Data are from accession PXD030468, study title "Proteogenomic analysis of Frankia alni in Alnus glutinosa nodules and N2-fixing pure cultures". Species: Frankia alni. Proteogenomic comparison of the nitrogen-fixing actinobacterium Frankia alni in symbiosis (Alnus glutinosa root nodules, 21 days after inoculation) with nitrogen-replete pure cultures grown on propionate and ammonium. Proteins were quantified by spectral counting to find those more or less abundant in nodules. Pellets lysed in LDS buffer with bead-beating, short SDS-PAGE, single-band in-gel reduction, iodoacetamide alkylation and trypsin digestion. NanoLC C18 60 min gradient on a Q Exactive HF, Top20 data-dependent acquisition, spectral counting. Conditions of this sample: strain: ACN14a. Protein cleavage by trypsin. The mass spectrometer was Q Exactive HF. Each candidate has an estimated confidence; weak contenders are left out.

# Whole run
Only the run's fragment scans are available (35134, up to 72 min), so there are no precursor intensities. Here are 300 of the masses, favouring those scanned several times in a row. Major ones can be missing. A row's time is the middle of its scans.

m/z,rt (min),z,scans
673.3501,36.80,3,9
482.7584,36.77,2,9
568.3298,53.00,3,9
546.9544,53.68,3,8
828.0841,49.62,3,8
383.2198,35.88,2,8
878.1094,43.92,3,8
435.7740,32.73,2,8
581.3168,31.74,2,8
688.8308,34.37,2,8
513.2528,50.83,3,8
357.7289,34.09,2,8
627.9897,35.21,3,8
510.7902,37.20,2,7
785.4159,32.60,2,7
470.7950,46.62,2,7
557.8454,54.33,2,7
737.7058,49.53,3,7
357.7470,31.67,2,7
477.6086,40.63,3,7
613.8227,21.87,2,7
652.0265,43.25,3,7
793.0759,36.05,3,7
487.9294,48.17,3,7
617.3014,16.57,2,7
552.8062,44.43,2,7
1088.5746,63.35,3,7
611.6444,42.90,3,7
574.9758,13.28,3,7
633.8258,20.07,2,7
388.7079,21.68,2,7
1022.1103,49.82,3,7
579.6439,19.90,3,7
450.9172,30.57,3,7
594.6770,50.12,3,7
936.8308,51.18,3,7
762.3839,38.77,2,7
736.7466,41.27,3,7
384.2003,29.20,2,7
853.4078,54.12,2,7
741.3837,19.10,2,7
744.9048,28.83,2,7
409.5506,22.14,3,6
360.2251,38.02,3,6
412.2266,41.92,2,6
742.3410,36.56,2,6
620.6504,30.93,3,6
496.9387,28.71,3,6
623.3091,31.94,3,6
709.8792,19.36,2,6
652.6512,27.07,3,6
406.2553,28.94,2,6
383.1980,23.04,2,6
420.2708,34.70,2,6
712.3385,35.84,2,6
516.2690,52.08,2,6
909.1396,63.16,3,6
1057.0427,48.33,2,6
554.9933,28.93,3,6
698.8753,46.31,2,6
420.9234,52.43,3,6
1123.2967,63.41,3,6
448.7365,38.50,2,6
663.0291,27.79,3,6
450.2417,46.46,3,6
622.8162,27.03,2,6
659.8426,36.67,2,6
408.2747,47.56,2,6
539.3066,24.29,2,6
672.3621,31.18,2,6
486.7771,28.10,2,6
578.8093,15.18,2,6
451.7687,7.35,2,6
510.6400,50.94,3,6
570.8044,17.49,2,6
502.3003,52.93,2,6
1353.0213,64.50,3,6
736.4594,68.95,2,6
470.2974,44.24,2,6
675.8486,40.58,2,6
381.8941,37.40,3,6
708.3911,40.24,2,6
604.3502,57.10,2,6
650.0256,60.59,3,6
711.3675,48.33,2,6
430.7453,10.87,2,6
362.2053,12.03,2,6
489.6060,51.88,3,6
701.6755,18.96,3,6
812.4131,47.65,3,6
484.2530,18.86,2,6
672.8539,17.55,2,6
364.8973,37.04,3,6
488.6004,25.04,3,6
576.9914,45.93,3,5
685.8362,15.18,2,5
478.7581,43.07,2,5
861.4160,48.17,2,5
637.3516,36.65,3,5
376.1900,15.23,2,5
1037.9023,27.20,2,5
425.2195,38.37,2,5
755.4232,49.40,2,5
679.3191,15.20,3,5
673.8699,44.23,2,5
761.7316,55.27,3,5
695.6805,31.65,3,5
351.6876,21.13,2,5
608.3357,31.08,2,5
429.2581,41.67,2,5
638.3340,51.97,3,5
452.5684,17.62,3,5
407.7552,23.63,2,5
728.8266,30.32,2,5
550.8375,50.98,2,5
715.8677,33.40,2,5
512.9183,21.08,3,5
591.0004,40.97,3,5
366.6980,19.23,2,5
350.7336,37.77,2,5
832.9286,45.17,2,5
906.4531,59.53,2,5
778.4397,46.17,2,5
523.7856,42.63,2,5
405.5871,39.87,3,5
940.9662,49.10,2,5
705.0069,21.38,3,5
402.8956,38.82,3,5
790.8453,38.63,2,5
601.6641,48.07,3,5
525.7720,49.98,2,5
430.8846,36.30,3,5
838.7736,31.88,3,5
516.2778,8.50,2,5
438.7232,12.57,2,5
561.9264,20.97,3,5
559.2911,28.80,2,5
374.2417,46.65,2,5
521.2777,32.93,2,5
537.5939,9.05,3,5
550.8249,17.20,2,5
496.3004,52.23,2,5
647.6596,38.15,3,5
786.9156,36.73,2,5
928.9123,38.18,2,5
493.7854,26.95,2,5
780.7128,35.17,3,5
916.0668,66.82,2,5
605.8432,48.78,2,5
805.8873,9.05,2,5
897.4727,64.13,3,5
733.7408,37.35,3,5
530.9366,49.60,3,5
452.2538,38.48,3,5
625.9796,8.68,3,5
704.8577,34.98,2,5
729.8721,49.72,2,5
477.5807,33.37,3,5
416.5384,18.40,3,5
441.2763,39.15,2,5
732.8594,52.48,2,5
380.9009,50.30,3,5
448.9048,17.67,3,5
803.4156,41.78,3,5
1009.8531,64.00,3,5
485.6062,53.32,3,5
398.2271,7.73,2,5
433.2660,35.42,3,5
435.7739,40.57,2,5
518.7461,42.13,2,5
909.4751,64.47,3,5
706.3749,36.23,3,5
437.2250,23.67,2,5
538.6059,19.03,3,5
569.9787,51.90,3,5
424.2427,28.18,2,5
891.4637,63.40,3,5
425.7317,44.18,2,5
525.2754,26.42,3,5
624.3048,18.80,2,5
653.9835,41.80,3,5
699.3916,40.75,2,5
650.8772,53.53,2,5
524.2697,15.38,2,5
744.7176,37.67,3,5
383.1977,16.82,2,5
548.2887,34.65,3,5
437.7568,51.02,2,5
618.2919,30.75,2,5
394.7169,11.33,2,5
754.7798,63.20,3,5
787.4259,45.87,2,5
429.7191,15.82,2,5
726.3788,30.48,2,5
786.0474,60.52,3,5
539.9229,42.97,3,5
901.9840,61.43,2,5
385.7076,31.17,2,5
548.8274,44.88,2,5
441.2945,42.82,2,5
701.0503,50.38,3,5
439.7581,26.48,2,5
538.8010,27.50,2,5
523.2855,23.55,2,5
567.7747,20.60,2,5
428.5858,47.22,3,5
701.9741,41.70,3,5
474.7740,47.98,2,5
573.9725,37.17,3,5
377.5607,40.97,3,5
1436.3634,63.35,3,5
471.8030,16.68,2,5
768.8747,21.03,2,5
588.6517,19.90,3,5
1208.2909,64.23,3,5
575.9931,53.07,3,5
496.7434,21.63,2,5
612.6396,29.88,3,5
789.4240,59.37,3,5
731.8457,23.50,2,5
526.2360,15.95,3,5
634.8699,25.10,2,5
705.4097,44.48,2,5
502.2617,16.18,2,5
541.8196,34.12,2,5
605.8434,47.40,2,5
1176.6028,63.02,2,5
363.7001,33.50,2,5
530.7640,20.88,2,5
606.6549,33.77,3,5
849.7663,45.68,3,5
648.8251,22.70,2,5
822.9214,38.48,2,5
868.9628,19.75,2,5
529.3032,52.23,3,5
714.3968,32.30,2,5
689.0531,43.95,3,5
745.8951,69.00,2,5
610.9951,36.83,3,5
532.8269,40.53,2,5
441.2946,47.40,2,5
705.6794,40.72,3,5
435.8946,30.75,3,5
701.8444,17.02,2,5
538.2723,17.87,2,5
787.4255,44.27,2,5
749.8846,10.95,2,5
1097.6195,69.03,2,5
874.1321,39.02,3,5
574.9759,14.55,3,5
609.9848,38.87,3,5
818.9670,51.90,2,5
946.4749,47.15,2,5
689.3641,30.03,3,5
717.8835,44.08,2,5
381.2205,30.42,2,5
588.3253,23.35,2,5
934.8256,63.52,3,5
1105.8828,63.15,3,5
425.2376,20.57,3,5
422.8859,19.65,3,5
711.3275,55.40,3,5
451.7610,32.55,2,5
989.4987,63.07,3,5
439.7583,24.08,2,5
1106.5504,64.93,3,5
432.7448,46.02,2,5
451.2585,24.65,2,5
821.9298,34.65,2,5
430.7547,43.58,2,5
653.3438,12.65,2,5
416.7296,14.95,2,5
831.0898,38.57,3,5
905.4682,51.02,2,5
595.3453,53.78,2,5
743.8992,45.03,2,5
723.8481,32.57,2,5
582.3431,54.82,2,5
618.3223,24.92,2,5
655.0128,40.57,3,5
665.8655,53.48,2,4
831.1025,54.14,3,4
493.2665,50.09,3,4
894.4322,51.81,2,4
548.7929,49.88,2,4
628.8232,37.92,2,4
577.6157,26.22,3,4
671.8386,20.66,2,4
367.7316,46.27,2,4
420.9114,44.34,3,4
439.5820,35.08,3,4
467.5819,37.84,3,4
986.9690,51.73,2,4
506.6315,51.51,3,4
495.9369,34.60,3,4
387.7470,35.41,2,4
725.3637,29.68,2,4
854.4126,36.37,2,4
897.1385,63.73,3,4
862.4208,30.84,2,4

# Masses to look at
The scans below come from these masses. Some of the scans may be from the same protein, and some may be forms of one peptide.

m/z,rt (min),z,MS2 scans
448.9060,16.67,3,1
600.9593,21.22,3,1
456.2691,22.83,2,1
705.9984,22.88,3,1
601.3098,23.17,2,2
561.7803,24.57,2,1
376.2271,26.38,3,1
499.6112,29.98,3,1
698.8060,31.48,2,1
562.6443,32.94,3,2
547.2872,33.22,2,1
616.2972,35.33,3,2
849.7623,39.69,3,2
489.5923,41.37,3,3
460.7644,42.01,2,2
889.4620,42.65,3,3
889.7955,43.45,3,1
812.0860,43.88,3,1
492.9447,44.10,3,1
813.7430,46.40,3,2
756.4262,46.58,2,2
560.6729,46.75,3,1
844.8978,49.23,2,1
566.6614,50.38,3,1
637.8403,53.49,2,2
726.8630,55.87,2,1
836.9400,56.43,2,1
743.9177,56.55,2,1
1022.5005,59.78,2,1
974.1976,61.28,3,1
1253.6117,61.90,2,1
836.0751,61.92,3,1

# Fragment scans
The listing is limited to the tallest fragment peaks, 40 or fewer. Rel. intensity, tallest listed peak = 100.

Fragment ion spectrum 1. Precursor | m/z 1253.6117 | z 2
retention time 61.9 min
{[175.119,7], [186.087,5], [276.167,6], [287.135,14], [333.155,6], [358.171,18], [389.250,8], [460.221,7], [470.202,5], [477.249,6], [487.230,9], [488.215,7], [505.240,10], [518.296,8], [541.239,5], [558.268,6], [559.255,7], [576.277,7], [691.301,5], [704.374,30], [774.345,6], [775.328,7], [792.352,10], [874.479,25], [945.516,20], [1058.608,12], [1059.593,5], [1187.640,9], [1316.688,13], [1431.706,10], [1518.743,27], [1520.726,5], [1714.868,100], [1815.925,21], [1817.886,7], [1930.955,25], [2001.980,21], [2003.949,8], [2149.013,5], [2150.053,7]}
Assignments:
- y15, 1714.868
- y5, 704.374
- y13, 1518.743
- y17, 1930.955
- y7, 874.479
- y16, 1815.925
- y18, 2001.980
- y8, 945.516
- b4, 358.171
- b3, 287.135
- y11, 1316.688
- y9, 1058.608
- y12, 1431.706
- b8, 792.352
- b5, 505.240
- b5-H2O, 487.230
- y10, 1187.640
- y4, 518.296
- y3, 389.250
- b6, 576.277
- b5-NH3, 488.215
- y1, 175.119
- b8-NH3, 775.328
- b6-NH3, 559.255
- b6-H2O, 558.268
- internal NAF, 333.155
- a5, 477.249
- y2, 276.167
- b8-H2O, 774.345
- b7, 691.301
- internal AN, 186.087
Assignment: TANAFADTPVSDEELAGIWELTR
Confidence in the match: 99%
Runners-up: none

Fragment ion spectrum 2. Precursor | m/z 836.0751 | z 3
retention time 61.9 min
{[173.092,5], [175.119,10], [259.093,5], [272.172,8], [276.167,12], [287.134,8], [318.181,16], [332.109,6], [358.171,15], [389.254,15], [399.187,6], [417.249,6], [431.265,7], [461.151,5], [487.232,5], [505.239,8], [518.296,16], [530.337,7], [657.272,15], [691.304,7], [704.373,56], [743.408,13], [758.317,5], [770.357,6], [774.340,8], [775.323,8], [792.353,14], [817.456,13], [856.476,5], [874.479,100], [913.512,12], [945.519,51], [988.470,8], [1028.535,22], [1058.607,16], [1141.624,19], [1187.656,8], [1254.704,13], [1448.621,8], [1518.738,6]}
Same neutral mass as scan 1, at another charge and at about the same time. The peaks in common include that scan's y3, y4, y5, y7, y8, y9, y10 and y13.
Assignments:
- y7, 874.479
- y5, 704.373
- y8, 945.519
- y9, 1058.607
- y4, 518.296
- y3, 389.254
- b4, 358.171
- internal PVSDEE, 657.272
- b8, 792.353
- y6, 817.456
- y2, 276.167
- y1, 175.119
- b5, 505.239
- y10, 1187.656
- b3, 287.134
- b10, 988.470
- b8-NH3, 775.323
- b14, 1448.621
- b8-H2O, 774.340
- b7, 691.304
- y13, 1518.738
- internal SDE, 332.109
- internal PVSD, 399.187
- b5-H2O, 487.232
- internal SDEE, 461.151
- internal EE, 259.093
- b2, 173.092
- y7-H2O, 856.476
Assignment: TANAFADTPVSDEELAGIWELTR
Confidence in the match: 99%
Runners-up: none

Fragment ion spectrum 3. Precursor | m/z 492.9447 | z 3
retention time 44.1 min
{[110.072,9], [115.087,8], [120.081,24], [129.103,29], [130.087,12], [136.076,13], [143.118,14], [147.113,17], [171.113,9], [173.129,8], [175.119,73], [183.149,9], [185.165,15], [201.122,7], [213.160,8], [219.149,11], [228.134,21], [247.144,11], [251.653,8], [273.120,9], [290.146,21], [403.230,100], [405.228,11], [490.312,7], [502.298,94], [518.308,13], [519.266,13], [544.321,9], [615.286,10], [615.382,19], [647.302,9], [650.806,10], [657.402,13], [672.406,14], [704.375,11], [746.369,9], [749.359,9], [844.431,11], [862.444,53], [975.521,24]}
Assignments:
- y3, 403.230
- y4, 502.298
- y1, 175.119
- b9, 862.444
- b10, 975.521
- y2, 290.146
- y5, 615.382
- internal LV-CO, 185.165
- y6, 672.406
- a2, 143.118
- b5, 518.308
- b4, 405.228
- b7, 704.375
- b9-H2O, 844.431
- b2, 171.113
- y2-NH3, 273.120
- immonium H, 110.072
- internal LV, 213.160
- y4 2+, 251.653
- a5, 490.312
Assignment: LGPHIADTGLVLDR
Confidence in the match: 99%
Runners-up: none

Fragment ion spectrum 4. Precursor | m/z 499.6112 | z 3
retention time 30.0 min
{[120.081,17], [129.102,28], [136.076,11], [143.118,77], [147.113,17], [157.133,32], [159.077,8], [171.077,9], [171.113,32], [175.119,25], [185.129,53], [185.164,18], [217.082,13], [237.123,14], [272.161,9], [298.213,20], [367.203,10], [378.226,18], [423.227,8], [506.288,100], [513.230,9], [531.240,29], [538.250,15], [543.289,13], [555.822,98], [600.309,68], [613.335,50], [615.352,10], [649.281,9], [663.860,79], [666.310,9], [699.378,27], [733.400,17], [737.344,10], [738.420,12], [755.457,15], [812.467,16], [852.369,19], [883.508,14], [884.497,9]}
Assignments:
- y9 2+, 506.288
- y10 2+, 555.822
- y12 2+, 663.860
- a2, 143.118
- y11 2+, 613.335
- b2, 171.113
- y1, 175.119
- y6 2+, 378.226
- y6, 755.457
- y7, 883.508
- internal TD, 217.082
- y6-NH3, 738.420
- b3, 272.161
Assignment: GLTDVGAQPVEVRR
Confidence in the match: 99%
Runners-up: none

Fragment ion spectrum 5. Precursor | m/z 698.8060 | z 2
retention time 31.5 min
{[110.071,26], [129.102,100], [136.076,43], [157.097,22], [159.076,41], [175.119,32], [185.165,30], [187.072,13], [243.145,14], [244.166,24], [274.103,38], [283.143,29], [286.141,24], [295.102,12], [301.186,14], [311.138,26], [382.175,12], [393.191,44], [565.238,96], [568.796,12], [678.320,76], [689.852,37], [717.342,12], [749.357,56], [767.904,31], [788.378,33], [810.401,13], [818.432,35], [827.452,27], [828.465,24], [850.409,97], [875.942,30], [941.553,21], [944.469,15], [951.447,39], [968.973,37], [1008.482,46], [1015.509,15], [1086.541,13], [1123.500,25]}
Assignments:
- y8, 850.409
- y5, 565.238
- y6, 678.320
- y7, 749.357
- y10, 1008.482
- y3, 393.191
- b2, 159.076
- y9, 951.447
- b3, 274.103
- y1, 175.119
- y11, 1123.500
- internal LGD, 286.141
Assignment: TGDDGTTALGDMSR
Confidence in the match: 99%
Runners-up: none

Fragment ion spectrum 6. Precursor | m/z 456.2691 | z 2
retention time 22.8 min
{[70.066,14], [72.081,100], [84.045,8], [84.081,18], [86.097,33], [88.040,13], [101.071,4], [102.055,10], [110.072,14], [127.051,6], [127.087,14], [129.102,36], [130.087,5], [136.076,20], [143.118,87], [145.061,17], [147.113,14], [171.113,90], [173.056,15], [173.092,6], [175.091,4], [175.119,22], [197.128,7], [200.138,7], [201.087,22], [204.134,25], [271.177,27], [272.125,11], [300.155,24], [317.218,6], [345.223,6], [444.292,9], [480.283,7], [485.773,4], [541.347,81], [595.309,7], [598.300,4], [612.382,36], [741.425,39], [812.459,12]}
Assignments:
- immonium V, 72.081
- b2, 171.113
- a2, 143.118
- y5, 541.347
- y7, 741.425
- y6, 612.382
- y5 2+, 271.177
- b3, 300.155
- y1, 175.119
- internal AE, 201.087
- immonium P, 70.066
- y8, 812.459
- internal AEA, 272.125
- immonium E, 102.055
- y4, 444.292
- immonium E-H2O, 84.045
- internal PV, 197.128
- internal AE-CO, 173.092
- y3, 345.223
Assignment: VAEAPVAVR
Confidence in the match: 99%
Runners-up: none

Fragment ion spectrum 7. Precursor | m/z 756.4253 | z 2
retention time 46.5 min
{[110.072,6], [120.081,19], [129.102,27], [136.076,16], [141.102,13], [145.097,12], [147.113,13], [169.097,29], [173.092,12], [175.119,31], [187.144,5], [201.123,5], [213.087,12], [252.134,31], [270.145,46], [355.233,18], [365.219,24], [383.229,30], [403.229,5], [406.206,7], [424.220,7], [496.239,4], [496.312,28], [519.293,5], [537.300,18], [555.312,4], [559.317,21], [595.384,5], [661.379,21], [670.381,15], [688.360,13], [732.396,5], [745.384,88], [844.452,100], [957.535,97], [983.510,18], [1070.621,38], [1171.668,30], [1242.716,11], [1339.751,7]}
Assignments:
- y8, 844.452
- y9, 957.535
- y7, 745.384
- b3, 270.145
- y10, 1070.621
- b3-H2O, 252.134
- y1, 175.119
- internal PATI, 383.229
- y11, 1171.668
- internal AP, 169.097
- internal PATII, 496.312
- y13-H2O 2+, 661.379
- y5, 559.317
- b6-H2O, 537.300
- y13 2+, 670.381
- internal AP-CO, 141.102
- y6, 688.360
- a2, 145.097
- b2, 173.092
- b5-H2O, 424.220
- y13, 1339.751
- y3, 403.229
- internal PATIIV, 595.384
- b6, 555.312
Assignment: TAPATIIVGEGVVER
Confidence in the match: 99%
Runners-up: none

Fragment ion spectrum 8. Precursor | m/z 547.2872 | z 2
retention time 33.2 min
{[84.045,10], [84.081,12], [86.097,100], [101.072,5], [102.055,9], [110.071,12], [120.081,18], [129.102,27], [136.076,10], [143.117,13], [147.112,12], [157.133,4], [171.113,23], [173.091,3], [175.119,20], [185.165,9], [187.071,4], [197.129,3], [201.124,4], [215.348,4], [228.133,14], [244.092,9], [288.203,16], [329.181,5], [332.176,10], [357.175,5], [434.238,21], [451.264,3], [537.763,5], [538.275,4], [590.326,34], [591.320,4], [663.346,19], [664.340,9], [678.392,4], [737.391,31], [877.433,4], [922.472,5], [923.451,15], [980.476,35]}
Assignments:
- immonium L/I, 86.097
- y10, 980.476
- y6, 590.326
- y7, 737.391
- b2, 171.113
- y4, 434.238
- y1, 175.119
- immonium F, 120.081
- y9, 923.451
- b3, 228.133
- a2, 143.117
- immonium E-H2O, 84.045
- internal GGE, 244.092
- immonium E, 102.055
- b4, 357.175
- a4, 329.181
- internal GE, 187.071
- precursor-H2O 2+, 538.275
- internal VT, 201.124
Assignment: IGGEFGVTTGR
Confidence in the match: 99%
Runners-up: none

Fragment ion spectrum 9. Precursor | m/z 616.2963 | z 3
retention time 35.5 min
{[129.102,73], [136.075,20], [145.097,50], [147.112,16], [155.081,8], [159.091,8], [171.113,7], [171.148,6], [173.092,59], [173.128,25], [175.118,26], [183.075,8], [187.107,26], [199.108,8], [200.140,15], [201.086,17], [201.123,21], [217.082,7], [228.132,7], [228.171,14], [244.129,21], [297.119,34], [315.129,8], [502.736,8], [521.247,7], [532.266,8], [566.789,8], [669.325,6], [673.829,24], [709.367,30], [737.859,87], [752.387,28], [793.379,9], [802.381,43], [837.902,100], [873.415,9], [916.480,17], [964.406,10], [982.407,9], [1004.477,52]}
Assignments:
- y15 2+, 837.902
- y13 2+, 737.859
- b2, 173.092
- a2, 145.097
- y14 2+, 802.381
- y1, 175.118
- y11 2+, 673.829
- b3, 244.129
- internal AE, 201.086
- y16 2+, 873.415
- y14-H2O 2+, 793.379
- internal AE-H2O, 183.075
- b2-H2O, 155.081
- internal SE, 217.082
Assignment: TAAEGASEAELERDIER
Confidence in the match: 90%
Runners-up: none

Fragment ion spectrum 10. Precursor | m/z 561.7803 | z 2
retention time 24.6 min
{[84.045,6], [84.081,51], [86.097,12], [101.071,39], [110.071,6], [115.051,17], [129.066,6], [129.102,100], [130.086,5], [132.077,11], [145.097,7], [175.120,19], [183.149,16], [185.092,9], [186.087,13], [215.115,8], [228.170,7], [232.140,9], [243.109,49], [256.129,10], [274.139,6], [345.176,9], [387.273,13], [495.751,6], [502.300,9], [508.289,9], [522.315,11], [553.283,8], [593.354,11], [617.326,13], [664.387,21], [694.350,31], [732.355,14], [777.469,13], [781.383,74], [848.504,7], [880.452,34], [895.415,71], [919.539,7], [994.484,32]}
Assignments:
- y7, 781.383
- b3, 243.109
- immonium Q, 101.071
- y8, 880.452
- y6, 694.350
- y1, 175.120
- b2, 115.051
- immonium L/I, 86.097
- y4, 508.289
- y2, 232.140
- a3, 215.115
- y9-H2O 2+, 495.751
- immonium E-H2O, 84.045
Assignment: GGQVSGEYLGR
Confidence in the match: 99%
Runners-up: none

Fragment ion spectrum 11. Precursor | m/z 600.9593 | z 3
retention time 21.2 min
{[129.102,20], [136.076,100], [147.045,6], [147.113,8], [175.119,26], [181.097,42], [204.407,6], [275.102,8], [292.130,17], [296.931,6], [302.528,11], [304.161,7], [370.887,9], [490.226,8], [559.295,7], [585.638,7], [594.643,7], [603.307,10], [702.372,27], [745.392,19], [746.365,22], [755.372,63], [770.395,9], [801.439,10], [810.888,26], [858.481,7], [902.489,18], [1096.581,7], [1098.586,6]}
Assignments:
- immonium Y, 136.076
- y15 2+, 755.372
- y6, 702.372
- y1, 175.119
- y16-NH3 2+, 810.888
- y15-H2O 2+, 746.365
- y8, 902.489
- b2, 292.130
- y7, 801.439
- y5, 603.307
- b2-NH3, 275.102
- y4, 490.226
- y10, 1096.581
- y2, 304.161
Assignment: YQGGNNAGHTVVIGEER
Confidence in the match: 99%
Runners-up: none

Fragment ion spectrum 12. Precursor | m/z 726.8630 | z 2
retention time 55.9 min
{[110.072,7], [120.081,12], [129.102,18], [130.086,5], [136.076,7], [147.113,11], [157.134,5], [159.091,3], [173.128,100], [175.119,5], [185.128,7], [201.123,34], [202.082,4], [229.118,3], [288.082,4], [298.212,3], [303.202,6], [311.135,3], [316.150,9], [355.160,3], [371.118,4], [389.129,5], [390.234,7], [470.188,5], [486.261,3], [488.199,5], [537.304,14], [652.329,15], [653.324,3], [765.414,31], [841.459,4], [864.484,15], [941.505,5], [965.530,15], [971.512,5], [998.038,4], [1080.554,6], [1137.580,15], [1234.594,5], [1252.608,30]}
Assignments:
- a2, 173.128
- b2, 201.123
- y7, 765.414
- y12, 1252.608
- y1-H2O, 129.102
- y8, 864.484
- y9, 965.530
- y6, 652.329
- y11, 1137.580
- y5, 537.304
- immonium F, 120.081
- y1, 147.113
- b3, 316.150
- y4, 390.234
- y10, 1080.554
- y3, 303.202
- b5-H2O, 470.188
- y12-H2O, 1234.594
- b5, 488.199
- y1-NH3, 130.086
- internal DGDT, 389.129
- internal DGD, 288.082
- internal LD, 229.118
- b4-H2O, 355.160
Assignment: SLDGDTVLDFSGVK
Confidence in the match: 99%
Runners-up: none

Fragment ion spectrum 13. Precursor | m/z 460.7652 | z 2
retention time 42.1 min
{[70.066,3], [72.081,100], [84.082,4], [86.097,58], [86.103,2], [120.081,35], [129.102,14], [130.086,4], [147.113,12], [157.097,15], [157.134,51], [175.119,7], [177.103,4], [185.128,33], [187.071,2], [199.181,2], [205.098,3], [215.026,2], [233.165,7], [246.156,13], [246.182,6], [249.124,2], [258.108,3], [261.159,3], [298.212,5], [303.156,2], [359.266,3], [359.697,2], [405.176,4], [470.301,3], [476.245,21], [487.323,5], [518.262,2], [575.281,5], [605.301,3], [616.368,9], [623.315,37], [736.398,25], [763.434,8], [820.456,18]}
Assignments:
- immonium L/I, 86.097
- a2, 157.134
- y5, 623.315
- immonium F, 120.081
- b2, 185.128
- y6, 736.398
- y4, 476.245
- y2, 246.156
- internal LF-CO, 233.165
- y1, 175.119
- b3, 298.212
- internal LF, 261.159
- y5-H2O, 605.301
- internal FT, 249.124
- y5-H2O 2+, 303.156
- y6-H2O 2+, 359.697
Assignment: ALLFTEAR
Confidence in the match: 95%
Runners-up: none

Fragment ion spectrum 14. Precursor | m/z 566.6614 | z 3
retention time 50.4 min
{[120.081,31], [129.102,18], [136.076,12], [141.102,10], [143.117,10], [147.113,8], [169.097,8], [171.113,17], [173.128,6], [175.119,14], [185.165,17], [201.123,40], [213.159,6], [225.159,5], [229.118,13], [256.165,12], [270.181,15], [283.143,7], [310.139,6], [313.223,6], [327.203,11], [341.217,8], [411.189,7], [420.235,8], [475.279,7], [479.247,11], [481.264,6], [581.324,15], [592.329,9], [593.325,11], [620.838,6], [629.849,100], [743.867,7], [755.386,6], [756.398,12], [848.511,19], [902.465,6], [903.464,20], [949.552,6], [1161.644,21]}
Assignments:
- y12 2+, 629.849
- y11, 1161.644
- y8, 848.511
- b2, 171.113
- b3, 270.181
- y11 2+, 581.324
- y1, 175.119
- internal GVV, 256.165
- internal GVVA, 327.203
- internal AP-CO, 141.102
- a2, 143.117
- internal AP, 169.097
- y9 2+, 475.279
- internal PPDT, 411.189
- internal PPD, 310.139
- y9, 949.552
- y12-H2O 2+, 620.838
Assignment: IGVVAPPDTPLAHLAAR
Confidence in the match: 90%
Runners-up: none

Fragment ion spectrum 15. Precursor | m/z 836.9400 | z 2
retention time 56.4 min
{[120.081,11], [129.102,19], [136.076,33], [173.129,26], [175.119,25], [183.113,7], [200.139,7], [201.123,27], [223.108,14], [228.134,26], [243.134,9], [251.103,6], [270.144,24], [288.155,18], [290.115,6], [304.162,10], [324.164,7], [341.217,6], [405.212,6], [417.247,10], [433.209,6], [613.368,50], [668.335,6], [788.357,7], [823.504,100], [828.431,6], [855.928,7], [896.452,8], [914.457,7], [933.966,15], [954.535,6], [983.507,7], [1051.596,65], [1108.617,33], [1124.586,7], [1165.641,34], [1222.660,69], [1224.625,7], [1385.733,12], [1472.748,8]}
Assignments:
- y7, 823.504
- y12, 1222.660
- y9, 1051.596
- y5, 613.368
- y11, 1165.641
- immonium Y, 136.076
- y10, 1108.617
- b2, 201.123
- a2, 173.129
- y1, 175.119
- b3-H2O, 270.144
- b3, 288.155
- internal SY-CO, 223.108
- y13, 1385.733
- y2, 304.162
- y3, 417.247
- internal IE, 243.134
- y14, 1472.748
- b2-H2O, 183.113
- b4-H2O, 433.209
- y8, 954.535
- precursor-NH3 2+, 828.431
- internal SY, 251.103
Assignment: SLSYGGGPMPLPVIER
Confidence in the match: 99%
Runners-up: none

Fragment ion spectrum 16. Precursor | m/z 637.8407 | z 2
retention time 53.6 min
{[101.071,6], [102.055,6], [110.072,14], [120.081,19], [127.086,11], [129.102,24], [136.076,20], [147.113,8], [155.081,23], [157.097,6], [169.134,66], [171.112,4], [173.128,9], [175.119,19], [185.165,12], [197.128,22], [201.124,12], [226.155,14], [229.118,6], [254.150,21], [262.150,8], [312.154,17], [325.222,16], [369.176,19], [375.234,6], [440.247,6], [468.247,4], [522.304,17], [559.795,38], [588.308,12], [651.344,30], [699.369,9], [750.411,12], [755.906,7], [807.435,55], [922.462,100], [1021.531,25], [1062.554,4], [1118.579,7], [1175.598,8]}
Assignments:
- y8, 922.462
- internal PV-CO, 169.134
- y7, 807.435
- y10 2+, 559.795
- y5, 651.344
- y9, 1021.531
- a2, 129.102
- internal GP, 155.081
- internal PV, 197.128
- b3, 254.150
- immonium F, 120.081
- y1, 175.119
- internal GPVD, 369.176
- y4, 522.304
- internal PVD, 312.154
- a3, 226.155
- y11 2+, 588.308
- internal LS, 201.124
- y6, 750.411
- internal GP-CO, 127.086
- internal LS-CO, 173.128
- y2, 262.150
- y11, 1175.598
- y10, 1118.579
- b2, 157.097
- immonium E, 102.055
- a5, 440.247
- internal VE, 229.118
- y3, 375.234
- b5, 468.247
Assignment: VGPVDGVEFLSR
Confidence in the match: 99%
Runners-up: none

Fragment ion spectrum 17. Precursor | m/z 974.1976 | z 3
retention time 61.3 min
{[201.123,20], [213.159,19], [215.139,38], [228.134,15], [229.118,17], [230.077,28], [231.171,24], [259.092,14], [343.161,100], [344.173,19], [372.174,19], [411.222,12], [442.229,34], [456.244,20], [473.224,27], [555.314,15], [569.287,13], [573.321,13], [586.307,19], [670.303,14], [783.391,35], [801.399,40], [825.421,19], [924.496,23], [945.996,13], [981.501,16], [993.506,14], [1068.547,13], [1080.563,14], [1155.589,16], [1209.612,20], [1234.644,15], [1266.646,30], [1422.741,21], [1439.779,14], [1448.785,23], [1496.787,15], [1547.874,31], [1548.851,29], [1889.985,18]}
Assignments:
- internal IND, 343.161
- b8, 801.399
- b2, 215.139
- b8-H2O, 783.391
- y4-H2O, 442.229
- b4, 473.224
- y2, 231.171
- y13-NH3, 1422.741
- internal INDL, 456.244
- y2-H2O, 213.159
- b5, 586.307
- internal LEE, 372.174
- b12, 1155.589
- y5-H2O, 555.314
- y14, 1496.787
- y13, 1439.779
- b22 2+, 1068.547
- y5, 573.321
Assignment: TLEELSGAPVSAIGVGPGRDQTLVINDLV
Confidence in the match: 90%
Runners-up: none

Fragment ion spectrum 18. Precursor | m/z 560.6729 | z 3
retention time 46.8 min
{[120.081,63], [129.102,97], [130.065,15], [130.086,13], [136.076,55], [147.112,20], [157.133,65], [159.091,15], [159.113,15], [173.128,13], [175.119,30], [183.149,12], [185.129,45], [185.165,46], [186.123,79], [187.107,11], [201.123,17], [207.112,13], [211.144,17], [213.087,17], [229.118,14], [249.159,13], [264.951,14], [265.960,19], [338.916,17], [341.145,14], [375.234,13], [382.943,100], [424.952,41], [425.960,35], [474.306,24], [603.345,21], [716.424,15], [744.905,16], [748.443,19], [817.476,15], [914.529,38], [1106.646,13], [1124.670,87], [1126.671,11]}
Assignments:
- y10, 1124.670
- a2, 157.133
- b2, 185.129
- y8, 914.529
- y1, 175.119
- y4, 474.306
- y5, 603.345
- y14 2+, 748.443
- y6, 716.424
- y7, 817.476
- y10-H2O, 1106.646
- y3, 375.234
Assignment: LASVGKPLPTLEVSIR
Confidence in the match: 99%
Runners-up: none

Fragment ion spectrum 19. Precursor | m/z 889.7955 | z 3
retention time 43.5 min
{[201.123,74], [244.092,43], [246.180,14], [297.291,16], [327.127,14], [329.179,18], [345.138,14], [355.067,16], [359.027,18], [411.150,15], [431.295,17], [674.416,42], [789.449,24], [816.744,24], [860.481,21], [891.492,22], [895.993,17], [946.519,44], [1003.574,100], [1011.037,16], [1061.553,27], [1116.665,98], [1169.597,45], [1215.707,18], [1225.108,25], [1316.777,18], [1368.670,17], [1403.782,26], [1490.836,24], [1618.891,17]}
Assignments:
- y10, 1003.574
- y11, 1116.665
- b2, 201.123
- y23 2+, 1169.597
- y19 2+, 946.519
- internal QD, 244.092
- y7, 674.416
- y21 2+, 1061.553
- y24-NH3 2+, 1225.108
- y15, 1490.836
- y8, 789.449
- y17 2+, 860.481
- b3, 329.179
- y12, 1215.707
- y13, 1316.777
- y4, 431.295
- y18 2+, 895.993
- y16, 1618.891
- y20 2+, 1011.037
- y2, 246.180
- internal QDT, 345.138
- internal QDT-H2O, 327.127
Assignment: TVQDTTETATQSSTVILTDTAAGKVK isolated at M+1
Confidence in the match: 99%
Runners-up: none

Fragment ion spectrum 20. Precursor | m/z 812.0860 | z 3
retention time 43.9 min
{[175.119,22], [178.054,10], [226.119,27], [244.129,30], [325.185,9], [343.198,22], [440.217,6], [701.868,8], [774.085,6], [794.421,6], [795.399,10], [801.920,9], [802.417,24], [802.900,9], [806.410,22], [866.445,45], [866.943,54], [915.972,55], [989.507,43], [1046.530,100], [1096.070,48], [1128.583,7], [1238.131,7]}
Assignments:
- y18 2+, 1046.530
- y16 2+, 915.972
- y15 2+ 13C, 866.943
- y19 2+, 1096.070
- y15 2+, 866.445
- y17 2+, 989.507
- b2, 244.129
- b2-H2O, 226.119
- y1, 175.119
- precursor-NH3 3+, 806.410
- b3, 343.198
- b14 2+, 795.399
- y14 2+, 801.920
- b3-H2O, 325.185
- y12 2+, 701.868
- b4-NH3, 440.217
Assignment: DKVNFVETVSANREPFIQQGR
Confidence in the match: 90%
Runners-up: none

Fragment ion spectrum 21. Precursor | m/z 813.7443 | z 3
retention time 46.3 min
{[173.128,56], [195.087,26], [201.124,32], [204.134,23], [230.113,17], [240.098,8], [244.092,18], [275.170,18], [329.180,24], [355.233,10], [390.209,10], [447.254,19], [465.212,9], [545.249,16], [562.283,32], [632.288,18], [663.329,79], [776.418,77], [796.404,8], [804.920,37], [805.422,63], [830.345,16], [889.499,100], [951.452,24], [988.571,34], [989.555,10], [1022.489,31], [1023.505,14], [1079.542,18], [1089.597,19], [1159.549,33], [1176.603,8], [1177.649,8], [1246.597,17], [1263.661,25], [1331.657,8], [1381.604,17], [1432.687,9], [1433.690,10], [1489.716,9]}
Assignments:
- y9, 889.499
- y7, 663.329
- y8, 776.418
- a2, 173.128
- y10, 988.571
- b2, 201.124
- y6, 562.283
- y13, 1263.661
- b3, 329.180
- y2, 204.134
- y11, 1089.597
- y5, 447.254
- internal QD, 244.092
- y3, 275.170
- internal TQ, 230.113
- b5, 545.249
Assignment: TVQDTTETATQSSTVILTDTAAGK
Confidence in the match: 99%
Runners-up: none

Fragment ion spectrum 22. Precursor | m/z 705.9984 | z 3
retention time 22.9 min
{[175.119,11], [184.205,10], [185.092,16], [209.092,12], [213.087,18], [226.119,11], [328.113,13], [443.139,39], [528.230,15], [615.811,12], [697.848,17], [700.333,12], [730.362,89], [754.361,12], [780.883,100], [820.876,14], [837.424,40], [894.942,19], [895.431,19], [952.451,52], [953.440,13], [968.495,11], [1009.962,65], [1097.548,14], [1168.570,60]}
Assignments:
- y14 2+, 780.883
- y13 2+, 730.362
- y18 2+, 1009.962
- y17 2+, 952.451
- y15 2+, 837.424
- b4, 443.139
- y16 2+, 894.942
- b2, 213.087
- a2, 185.092
- b3, 328.113
- y11 2+, 615.811
- precursor-NH3 3+, 700.333
- y1, 175.119
Assignment: PDDDLTTQTESESTRPAPR
Confidence in the match: 90%
Runners-up: none

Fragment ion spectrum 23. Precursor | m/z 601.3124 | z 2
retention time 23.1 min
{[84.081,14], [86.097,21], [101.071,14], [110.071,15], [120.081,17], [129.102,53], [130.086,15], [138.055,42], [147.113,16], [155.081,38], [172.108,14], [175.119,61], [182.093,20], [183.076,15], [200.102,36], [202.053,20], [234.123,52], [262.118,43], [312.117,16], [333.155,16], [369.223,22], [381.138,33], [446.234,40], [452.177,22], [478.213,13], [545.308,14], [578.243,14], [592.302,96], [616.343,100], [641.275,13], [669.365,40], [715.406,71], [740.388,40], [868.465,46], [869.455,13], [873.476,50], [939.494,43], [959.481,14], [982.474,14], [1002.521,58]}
Assignments:
- y6, 616.343
- precursor-H2O 2+, 592.302
- y7, 715.406
- y1, 175.119
- y10, 1002.521
- y9, 873.476
- y4, 446.234
- b2, 200.102
- b2-H2O, 182.093
- b3-NH3, 312.117
- b2-NH3, 183.076
- a1, 101.071
- a2, 172.108
- y5, 545.308
Assignment: QAESAVAVAAER
Confidence in the match: 99%
Runners-up: none

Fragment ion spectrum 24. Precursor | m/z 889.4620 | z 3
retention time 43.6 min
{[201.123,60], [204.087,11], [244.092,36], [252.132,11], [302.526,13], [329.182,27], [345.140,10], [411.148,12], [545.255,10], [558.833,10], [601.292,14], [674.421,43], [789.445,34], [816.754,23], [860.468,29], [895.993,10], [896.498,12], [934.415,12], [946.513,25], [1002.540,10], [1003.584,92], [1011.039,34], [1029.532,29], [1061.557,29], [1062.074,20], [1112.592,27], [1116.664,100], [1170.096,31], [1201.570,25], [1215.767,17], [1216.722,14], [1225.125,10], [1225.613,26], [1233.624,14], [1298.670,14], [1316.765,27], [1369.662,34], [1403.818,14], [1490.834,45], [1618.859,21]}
Relative to scan 21, the neutral mass is about 227.15 Da heavier. Recurring here: scan 21's b2, b3 and b5. Shifted by that mass: that scan's y5 to 674.421 (y7 here), y6 to 789.445 (y8 here), y8 to 1003.584 (y10 here), y9 to 1116.664 (y11 here), y11 to 1316.765 (y13 here).
Assignments:
- y11, 1116.664
- y10, 1003.584
- b2, 201.123
- y15, 1490.834
- y7, 674.421
- internal QD, 244.092
- y8, 789.445
- y20 2+, 1011.039
- y17 2+, 860.468
- y21 2+, 1061.557
- b3, 329.182
- y13, 1316.765
- y19 2+, 946.513
- y24 2+, 1233.624
- y14, 1403.818
- y18 2+ 13C, 896.498
- y20-NH3 2+, 1002.540
- internal QDT, 345.140
- y18 2+, 895.993
- y11 2+, 558.833
- b5, 545.255
- y24-NH3 2+, 1225.125
Assignment: TVQDTTETATQSSTVILTDTAAGKVK
Confidence in the match: 99%
Runners-up: none

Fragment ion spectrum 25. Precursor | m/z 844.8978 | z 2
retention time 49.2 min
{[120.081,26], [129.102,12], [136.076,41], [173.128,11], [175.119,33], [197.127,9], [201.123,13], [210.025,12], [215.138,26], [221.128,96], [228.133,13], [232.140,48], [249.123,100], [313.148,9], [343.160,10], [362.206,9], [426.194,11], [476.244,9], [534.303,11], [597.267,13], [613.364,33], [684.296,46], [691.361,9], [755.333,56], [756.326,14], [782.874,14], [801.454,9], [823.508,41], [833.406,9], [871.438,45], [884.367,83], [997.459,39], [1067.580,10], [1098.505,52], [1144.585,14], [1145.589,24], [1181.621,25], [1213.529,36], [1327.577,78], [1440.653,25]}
Assignments:
- b2, 249.123
- a2, 221.128
- y8, 884.367
- y12, 1327.577
- y7, 755.333
- y10, 1098.505
- y2, 232.140
- y6, 684.296
- immonium Y, 136.076
- y9, 997.459
- y11, 1213.529
- y1, 175.119
- immonium F, 120.081
- internal TL, 215.138
- y13, 1440.653
- internal IN, 228.133
- y5, 597.267
- internal IND, 343.160
- internal TL-H2O, 197.127
- b4, 476.244
- b3, 362.206
Assignment: TFINDTLEASYSDGR
Confidence in the match: 90%
Runners-up: none

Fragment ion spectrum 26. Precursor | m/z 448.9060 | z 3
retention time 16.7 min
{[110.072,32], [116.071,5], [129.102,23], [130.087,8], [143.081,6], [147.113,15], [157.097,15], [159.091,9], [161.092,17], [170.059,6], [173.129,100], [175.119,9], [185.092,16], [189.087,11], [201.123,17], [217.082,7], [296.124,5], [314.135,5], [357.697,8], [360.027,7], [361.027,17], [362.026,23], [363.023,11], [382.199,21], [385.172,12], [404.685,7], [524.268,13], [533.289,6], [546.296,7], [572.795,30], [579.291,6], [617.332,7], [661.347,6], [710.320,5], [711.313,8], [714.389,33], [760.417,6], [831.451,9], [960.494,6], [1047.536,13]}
Assignments: no assignments
Assignment: no confident match

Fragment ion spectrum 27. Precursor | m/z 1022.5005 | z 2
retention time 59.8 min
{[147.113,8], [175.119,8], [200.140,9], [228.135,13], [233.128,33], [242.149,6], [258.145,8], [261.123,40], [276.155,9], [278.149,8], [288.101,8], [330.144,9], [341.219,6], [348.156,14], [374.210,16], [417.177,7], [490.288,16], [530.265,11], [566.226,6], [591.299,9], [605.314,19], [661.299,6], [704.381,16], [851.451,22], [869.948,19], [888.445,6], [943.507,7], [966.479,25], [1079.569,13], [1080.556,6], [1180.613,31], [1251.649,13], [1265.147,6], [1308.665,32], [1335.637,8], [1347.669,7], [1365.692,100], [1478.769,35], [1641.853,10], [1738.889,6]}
Assignments:
- y13, 1365.692
- internal PY, 261.123
- y14, 1478.769
- internal PY-CO, 233.128
- y12, 1308.665
- y10, 1180.613
- y8, 966.479
- y7, 851.451
- y16 2+, 869.948
- y5, 605.314
- y4, 490.288
- internal PYL, 374.210
- y6, 704.381
- internal SPY, 348.156
- y9, 1079.569
- y11, 1251.649
- internal LGG, 228.135
- y15, 1641.853
- internal SPY-H2O, 330.144
- y2, 276.155
- y1, 147.113
- b3-H2O, 288.101
- y2-H2O, 258.145
- y13-H2O, 1347.669
- b6-H2O, 661.299
- b5, 566.226
- y16, 1738.889
Assignment: MSSPYLGGATIDFVDTIEK
Confidence in the match: 99%
Runners-up: none

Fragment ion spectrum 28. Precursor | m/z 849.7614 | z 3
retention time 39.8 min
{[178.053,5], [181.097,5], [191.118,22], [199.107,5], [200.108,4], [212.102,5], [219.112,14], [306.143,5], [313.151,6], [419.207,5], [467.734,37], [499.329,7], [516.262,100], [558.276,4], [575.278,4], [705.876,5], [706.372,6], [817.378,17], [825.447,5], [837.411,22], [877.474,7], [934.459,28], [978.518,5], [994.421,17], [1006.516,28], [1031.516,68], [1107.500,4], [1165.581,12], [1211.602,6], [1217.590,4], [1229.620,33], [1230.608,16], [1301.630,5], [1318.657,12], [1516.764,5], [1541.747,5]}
Assignments:
- y9 2+, 516.262
- y9, 1031.516
- y8 2+, 467.734
- y11, 1229.620
- y8, 934.459
- b10, 1006.516
- a2, 191.118
- y7, 837.411
- b2, 219.112
- b13, 1318.657
- b9, 877.474
- internal PNT, 313.151
- y11-H2O, 1211.602
- y7 2+, 419.207
- b15, 1516.764
- a10, 978.518
- y14, 1541.747
- internal PN, 212.102
- b3, 306.143
- internal TP, 199.107
- internal TP-H2O, 181.097
- b13-NH3, 1301.630
- y10-NH3 2+, 558.276
- b6-H2O, 575.278
Assignment: AFSSTVGKVEPNTPTPPPVDRYTS
Confidence in the match: 90%
Runners-up: none

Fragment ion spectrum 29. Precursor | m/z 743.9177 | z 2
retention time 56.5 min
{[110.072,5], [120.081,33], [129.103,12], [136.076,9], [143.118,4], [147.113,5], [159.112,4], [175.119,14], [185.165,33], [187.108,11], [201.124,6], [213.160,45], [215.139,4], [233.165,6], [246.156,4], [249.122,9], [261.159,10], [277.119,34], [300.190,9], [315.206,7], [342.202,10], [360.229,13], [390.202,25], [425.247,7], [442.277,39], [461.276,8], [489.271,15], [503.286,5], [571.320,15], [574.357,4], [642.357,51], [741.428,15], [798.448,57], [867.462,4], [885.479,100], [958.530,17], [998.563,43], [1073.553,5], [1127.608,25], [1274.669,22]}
Assignments:
- y9, 885.479
- y8, 798.448
- y6, 642.357
- b2, 213.160
- y10, 998.563
- y4, 442.277
- internal FE, 277.119
- a2, 185.165
- immonium F, 120.081
- y11, 1127.608
- internal LFE, 390.202
- y12, 1274.669
- y7, 741.428
- y5, 571.320
- b4, 489.271
- y1, 175.119
- b3, 360.229
- internal LF, 261.159
- internal FE-CO, 249.122
- a4, 461.276
- y4-NH3, 425.247
- internal LS, 201.124
- internal LF-CO, 233.165
- internal LFEL, 503.286
- y9-H2O, 867.462
- y2, 246.156
Assignment: VLFELSGVAEPVAR
Confidence in the match: 99%
Runners-up: none

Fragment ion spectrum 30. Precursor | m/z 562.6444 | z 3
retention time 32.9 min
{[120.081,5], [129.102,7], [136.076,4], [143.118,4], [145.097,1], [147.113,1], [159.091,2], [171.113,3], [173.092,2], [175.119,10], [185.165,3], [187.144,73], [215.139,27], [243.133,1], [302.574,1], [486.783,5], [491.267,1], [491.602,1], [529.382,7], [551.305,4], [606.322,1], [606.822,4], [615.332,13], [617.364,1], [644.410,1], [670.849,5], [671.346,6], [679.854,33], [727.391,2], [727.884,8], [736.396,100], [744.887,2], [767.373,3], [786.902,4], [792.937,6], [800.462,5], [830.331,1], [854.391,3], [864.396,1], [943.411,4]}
Assignments:
- y12 2+, 736.396
- a2, 187.144
- y11 2+, 679.854
- b2, 215.139
- y10 2+, 615.332
- y1, 175.119
- y12-NH3 2+, 727.884
- y4, 529.382
- y13 2+, 792.937
- y11-NH3 2+, 671.346
- y11-H2O 2+, 670.849
- y8 2+, 486.783
- y10-NH3 2+, 606.822
- y9 2+, 551.305
- y12-H2O 2+, 727.391
- y5, 644.410
- internal LE, 243.133
- y12 3+ 13C, 491.602
- y12 3+, 491.267
- y10-H2O 2+, 606.322
Assignment: TLLEQEGRDDLKLR
Confidence in the match: 99%
Runners-up: none

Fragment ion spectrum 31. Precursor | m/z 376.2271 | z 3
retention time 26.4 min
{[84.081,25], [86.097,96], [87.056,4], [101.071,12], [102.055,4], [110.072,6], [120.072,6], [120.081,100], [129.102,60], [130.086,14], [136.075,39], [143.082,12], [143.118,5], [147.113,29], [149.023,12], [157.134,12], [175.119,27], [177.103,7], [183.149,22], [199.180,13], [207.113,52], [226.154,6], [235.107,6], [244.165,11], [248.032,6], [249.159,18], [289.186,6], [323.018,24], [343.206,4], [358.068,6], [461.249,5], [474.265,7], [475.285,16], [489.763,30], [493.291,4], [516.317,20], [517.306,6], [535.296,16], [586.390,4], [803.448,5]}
Assignments: no assignments
Assignment: unknown

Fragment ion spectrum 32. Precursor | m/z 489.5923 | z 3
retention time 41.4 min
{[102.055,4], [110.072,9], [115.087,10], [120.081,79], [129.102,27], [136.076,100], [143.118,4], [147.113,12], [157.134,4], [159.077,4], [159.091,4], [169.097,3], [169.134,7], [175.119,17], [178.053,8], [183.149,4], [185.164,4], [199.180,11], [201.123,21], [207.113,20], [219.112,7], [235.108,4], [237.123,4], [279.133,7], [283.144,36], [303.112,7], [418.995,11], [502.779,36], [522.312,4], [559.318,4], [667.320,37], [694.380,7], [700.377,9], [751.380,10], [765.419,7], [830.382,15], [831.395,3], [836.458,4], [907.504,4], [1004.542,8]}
Assignments:
- immonium Y, 136.076
- y9 2+, 502.779
- a2, 207.113
- y1, 175.119
- y9, 1004.542
- y6, 765.419
- y5, 694.380
- y7, 836.458
- b2, 235.108
- y8, 907.504
- y10 2+, 559.318
Assignment: YADLPAAAKDYIR
Confidence in the match: 99%
Runners-up: none

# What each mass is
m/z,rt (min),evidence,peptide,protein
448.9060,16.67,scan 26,unassigned,-
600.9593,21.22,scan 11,YQGGNNAGHTVVIGEER,purA
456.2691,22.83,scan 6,VAEAPVAVR,pdxT
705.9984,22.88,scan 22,PDDDLTTQTESESTRPAPR,Ribonuclease E (Q0RPG0)
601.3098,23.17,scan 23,QAESAVAVAAER,SIS domain-containing protein (Q0RR87)
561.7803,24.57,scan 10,GGQVSGEYLGR,O-succinylbenzoate--CoA ligase (OSB-CoA synthetase) (O-succinylbenzoyl-CoA synthetase) (Q0RPD3)
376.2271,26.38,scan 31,unassigned,-
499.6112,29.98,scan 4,GLTDVGAQPVEVRR,pdxT
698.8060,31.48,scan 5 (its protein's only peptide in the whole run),TGDDGTTALGDMSR,Corrinoid adenosyltransferase (Q0RDB8) (rests on one peptide)
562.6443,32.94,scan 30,TLLEQEGRDDLKLR,Core domain-containing protein (Q0RFH6)
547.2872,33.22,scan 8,IGGEFGVTTGR,purA
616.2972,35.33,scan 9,TAAEGASEAELERDIER,Ribonuclease E (Q0RPG0)
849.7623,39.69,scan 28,AFSSTVGKVEPNTPTPPPVDRYTS,Glutamate binding protein of ABC transporter system (Q0RDX0)
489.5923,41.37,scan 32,YADLPAAAKDYIR,purA
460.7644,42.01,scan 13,ALLFTEAR,NADH dehydrogenase/NAD(P)H nitroreductase (Q0REK4)
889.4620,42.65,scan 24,TVQDTTETATQSSTVILTDTAAGKVK,Core domain-containing protein (Q0RFH6)
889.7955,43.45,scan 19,TVQDTTETATQSSTVILTDTAAGKVK isolated at M+1,Core domain-containing protein (Q0RFH6)
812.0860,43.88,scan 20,DKVNFVETVSANREPFIQQGR,Glutamate binding protein of ABC transporter system (Q0RDX0)
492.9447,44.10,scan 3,LGPHIADTGLVLDR,purA
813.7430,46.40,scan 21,TVQDTTETATQSSTVILTDTAAGK,Core domain-containing protein (Q0RFH6)
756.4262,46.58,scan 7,TAPATIIVGEGVVER,O-succinylbenzoate--CoA ligase (OSB-CoA synthetase) (O-succinylbenzoyl-CoA synthetase) (Q0RPD3)
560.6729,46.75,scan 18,LASVGKPLPTLEVSIR,O-succinylbenzoate--CoA ligase (OSB-CoA synthetase) (O-succinylbenzoyl-CoA synthetase) (Q0RPD3)
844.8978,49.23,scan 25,TFINDTLEASYSDGR,Glutamate binding protein of ABC transporter system (Q0RDX0)
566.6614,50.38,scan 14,IGVVAPPDTPLAHLAAR,SIS domain-containing protein (Q0RR87)
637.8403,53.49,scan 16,VGPVDGVEFLSR,O-succinylbenzoate--CoA ligase (OSB-CoA synthetase) (O-succinylbenzoyl-CoA synthetase) (Q0RPD3)
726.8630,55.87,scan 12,SLDGDTVLDFSGVK,Core domain-containing protein (Q0RFH6)
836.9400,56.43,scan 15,SLSYGGGPMPLPVIER,O-succinylbenzoate--CoA ligase (OSB-CoA synthetase) (O-succinylbenzoyl-CoA synthetase) (Q0RPD3)
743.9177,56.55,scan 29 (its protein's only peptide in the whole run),VLFELSGVAEPVAR,rplP (rests on one peptide)
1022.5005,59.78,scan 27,MSSPYLGGATIDFVDTIEK,Core domain-containing protein (Q0RFH6)
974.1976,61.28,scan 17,TLEELSGAPVSAIGVGPGRDQTLVINDLV,purA
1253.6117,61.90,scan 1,TANAFADTPVSDEELAGIWELTR,NADH dehydrogenase/NAD(P)H nitroreductase (Q0REK4)
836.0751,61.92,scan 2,TANAFADTPVSDEELAGIWELTR,NADH dehydrogenase/NAD(P)H nitroreductase (Q0REK4)

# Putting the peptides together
- Scans 1, 2 and 13: 2 peptides of NADH dehydrogenase/NAD(P)H nitroreductase (FRAAL5471, Q0REK4). These scans cover residues 22-52 of its 208 residues.
- Scans 3, 8, 11, 17 and 32: 5 peptides of Adenylosuccinate synthetase (purA, Q0RBA3). These scans cover residues 33-49, 196-209, 292-302 and 386-427 of its 427 residues.
- Scans 4 and 6: 2 peptides of Pyridoxal 5'-phosphate synthase subunit PdxT (pdxT, Q0RNV0). These scans cover residues 21-34 and 157-165 of its 199 residues.
- Scans 7, 10, 15, 16 and 18: 5 peptides of O-succinylbenzoate--CoA ligase (OSB-CoA synthetase) (O-succinylbenzoyl-CoA synthetase) (FRAAL1950, Q0RPD3). These scans cover residues 94-120, 261-276, 322-337 and 356-366 of its 499 residues.
- Scans 9 and 22: 2 peptides of Ribonuclease E (FRAAL1923, Q0RPG0). These scans cover residues 2-20 and 921-937 of its 1373 residues.
- Scans 12, 19, 21, 24, 27 and 30: 5 peptides of Core domain-containing protein (FRAAL5127, Q0RFH6). These scans cover residues 2-41, 62-75 and 81-99 of its 120 residues.
- Scans 14 and 23: 2 peptides of SIS domain-containing protein (FRAAL1273, Q0RR87). These scans cover residues 128-144 and 325-336 of its 387 residues.
- Scans 20, 25 and 28: 3 peptides of Glutamate binding protein of ABC transporter system (FRAAL5714, Q0RDX0). These scans cover residues 133-153, 289-303 and 307-330 of its 330 residues.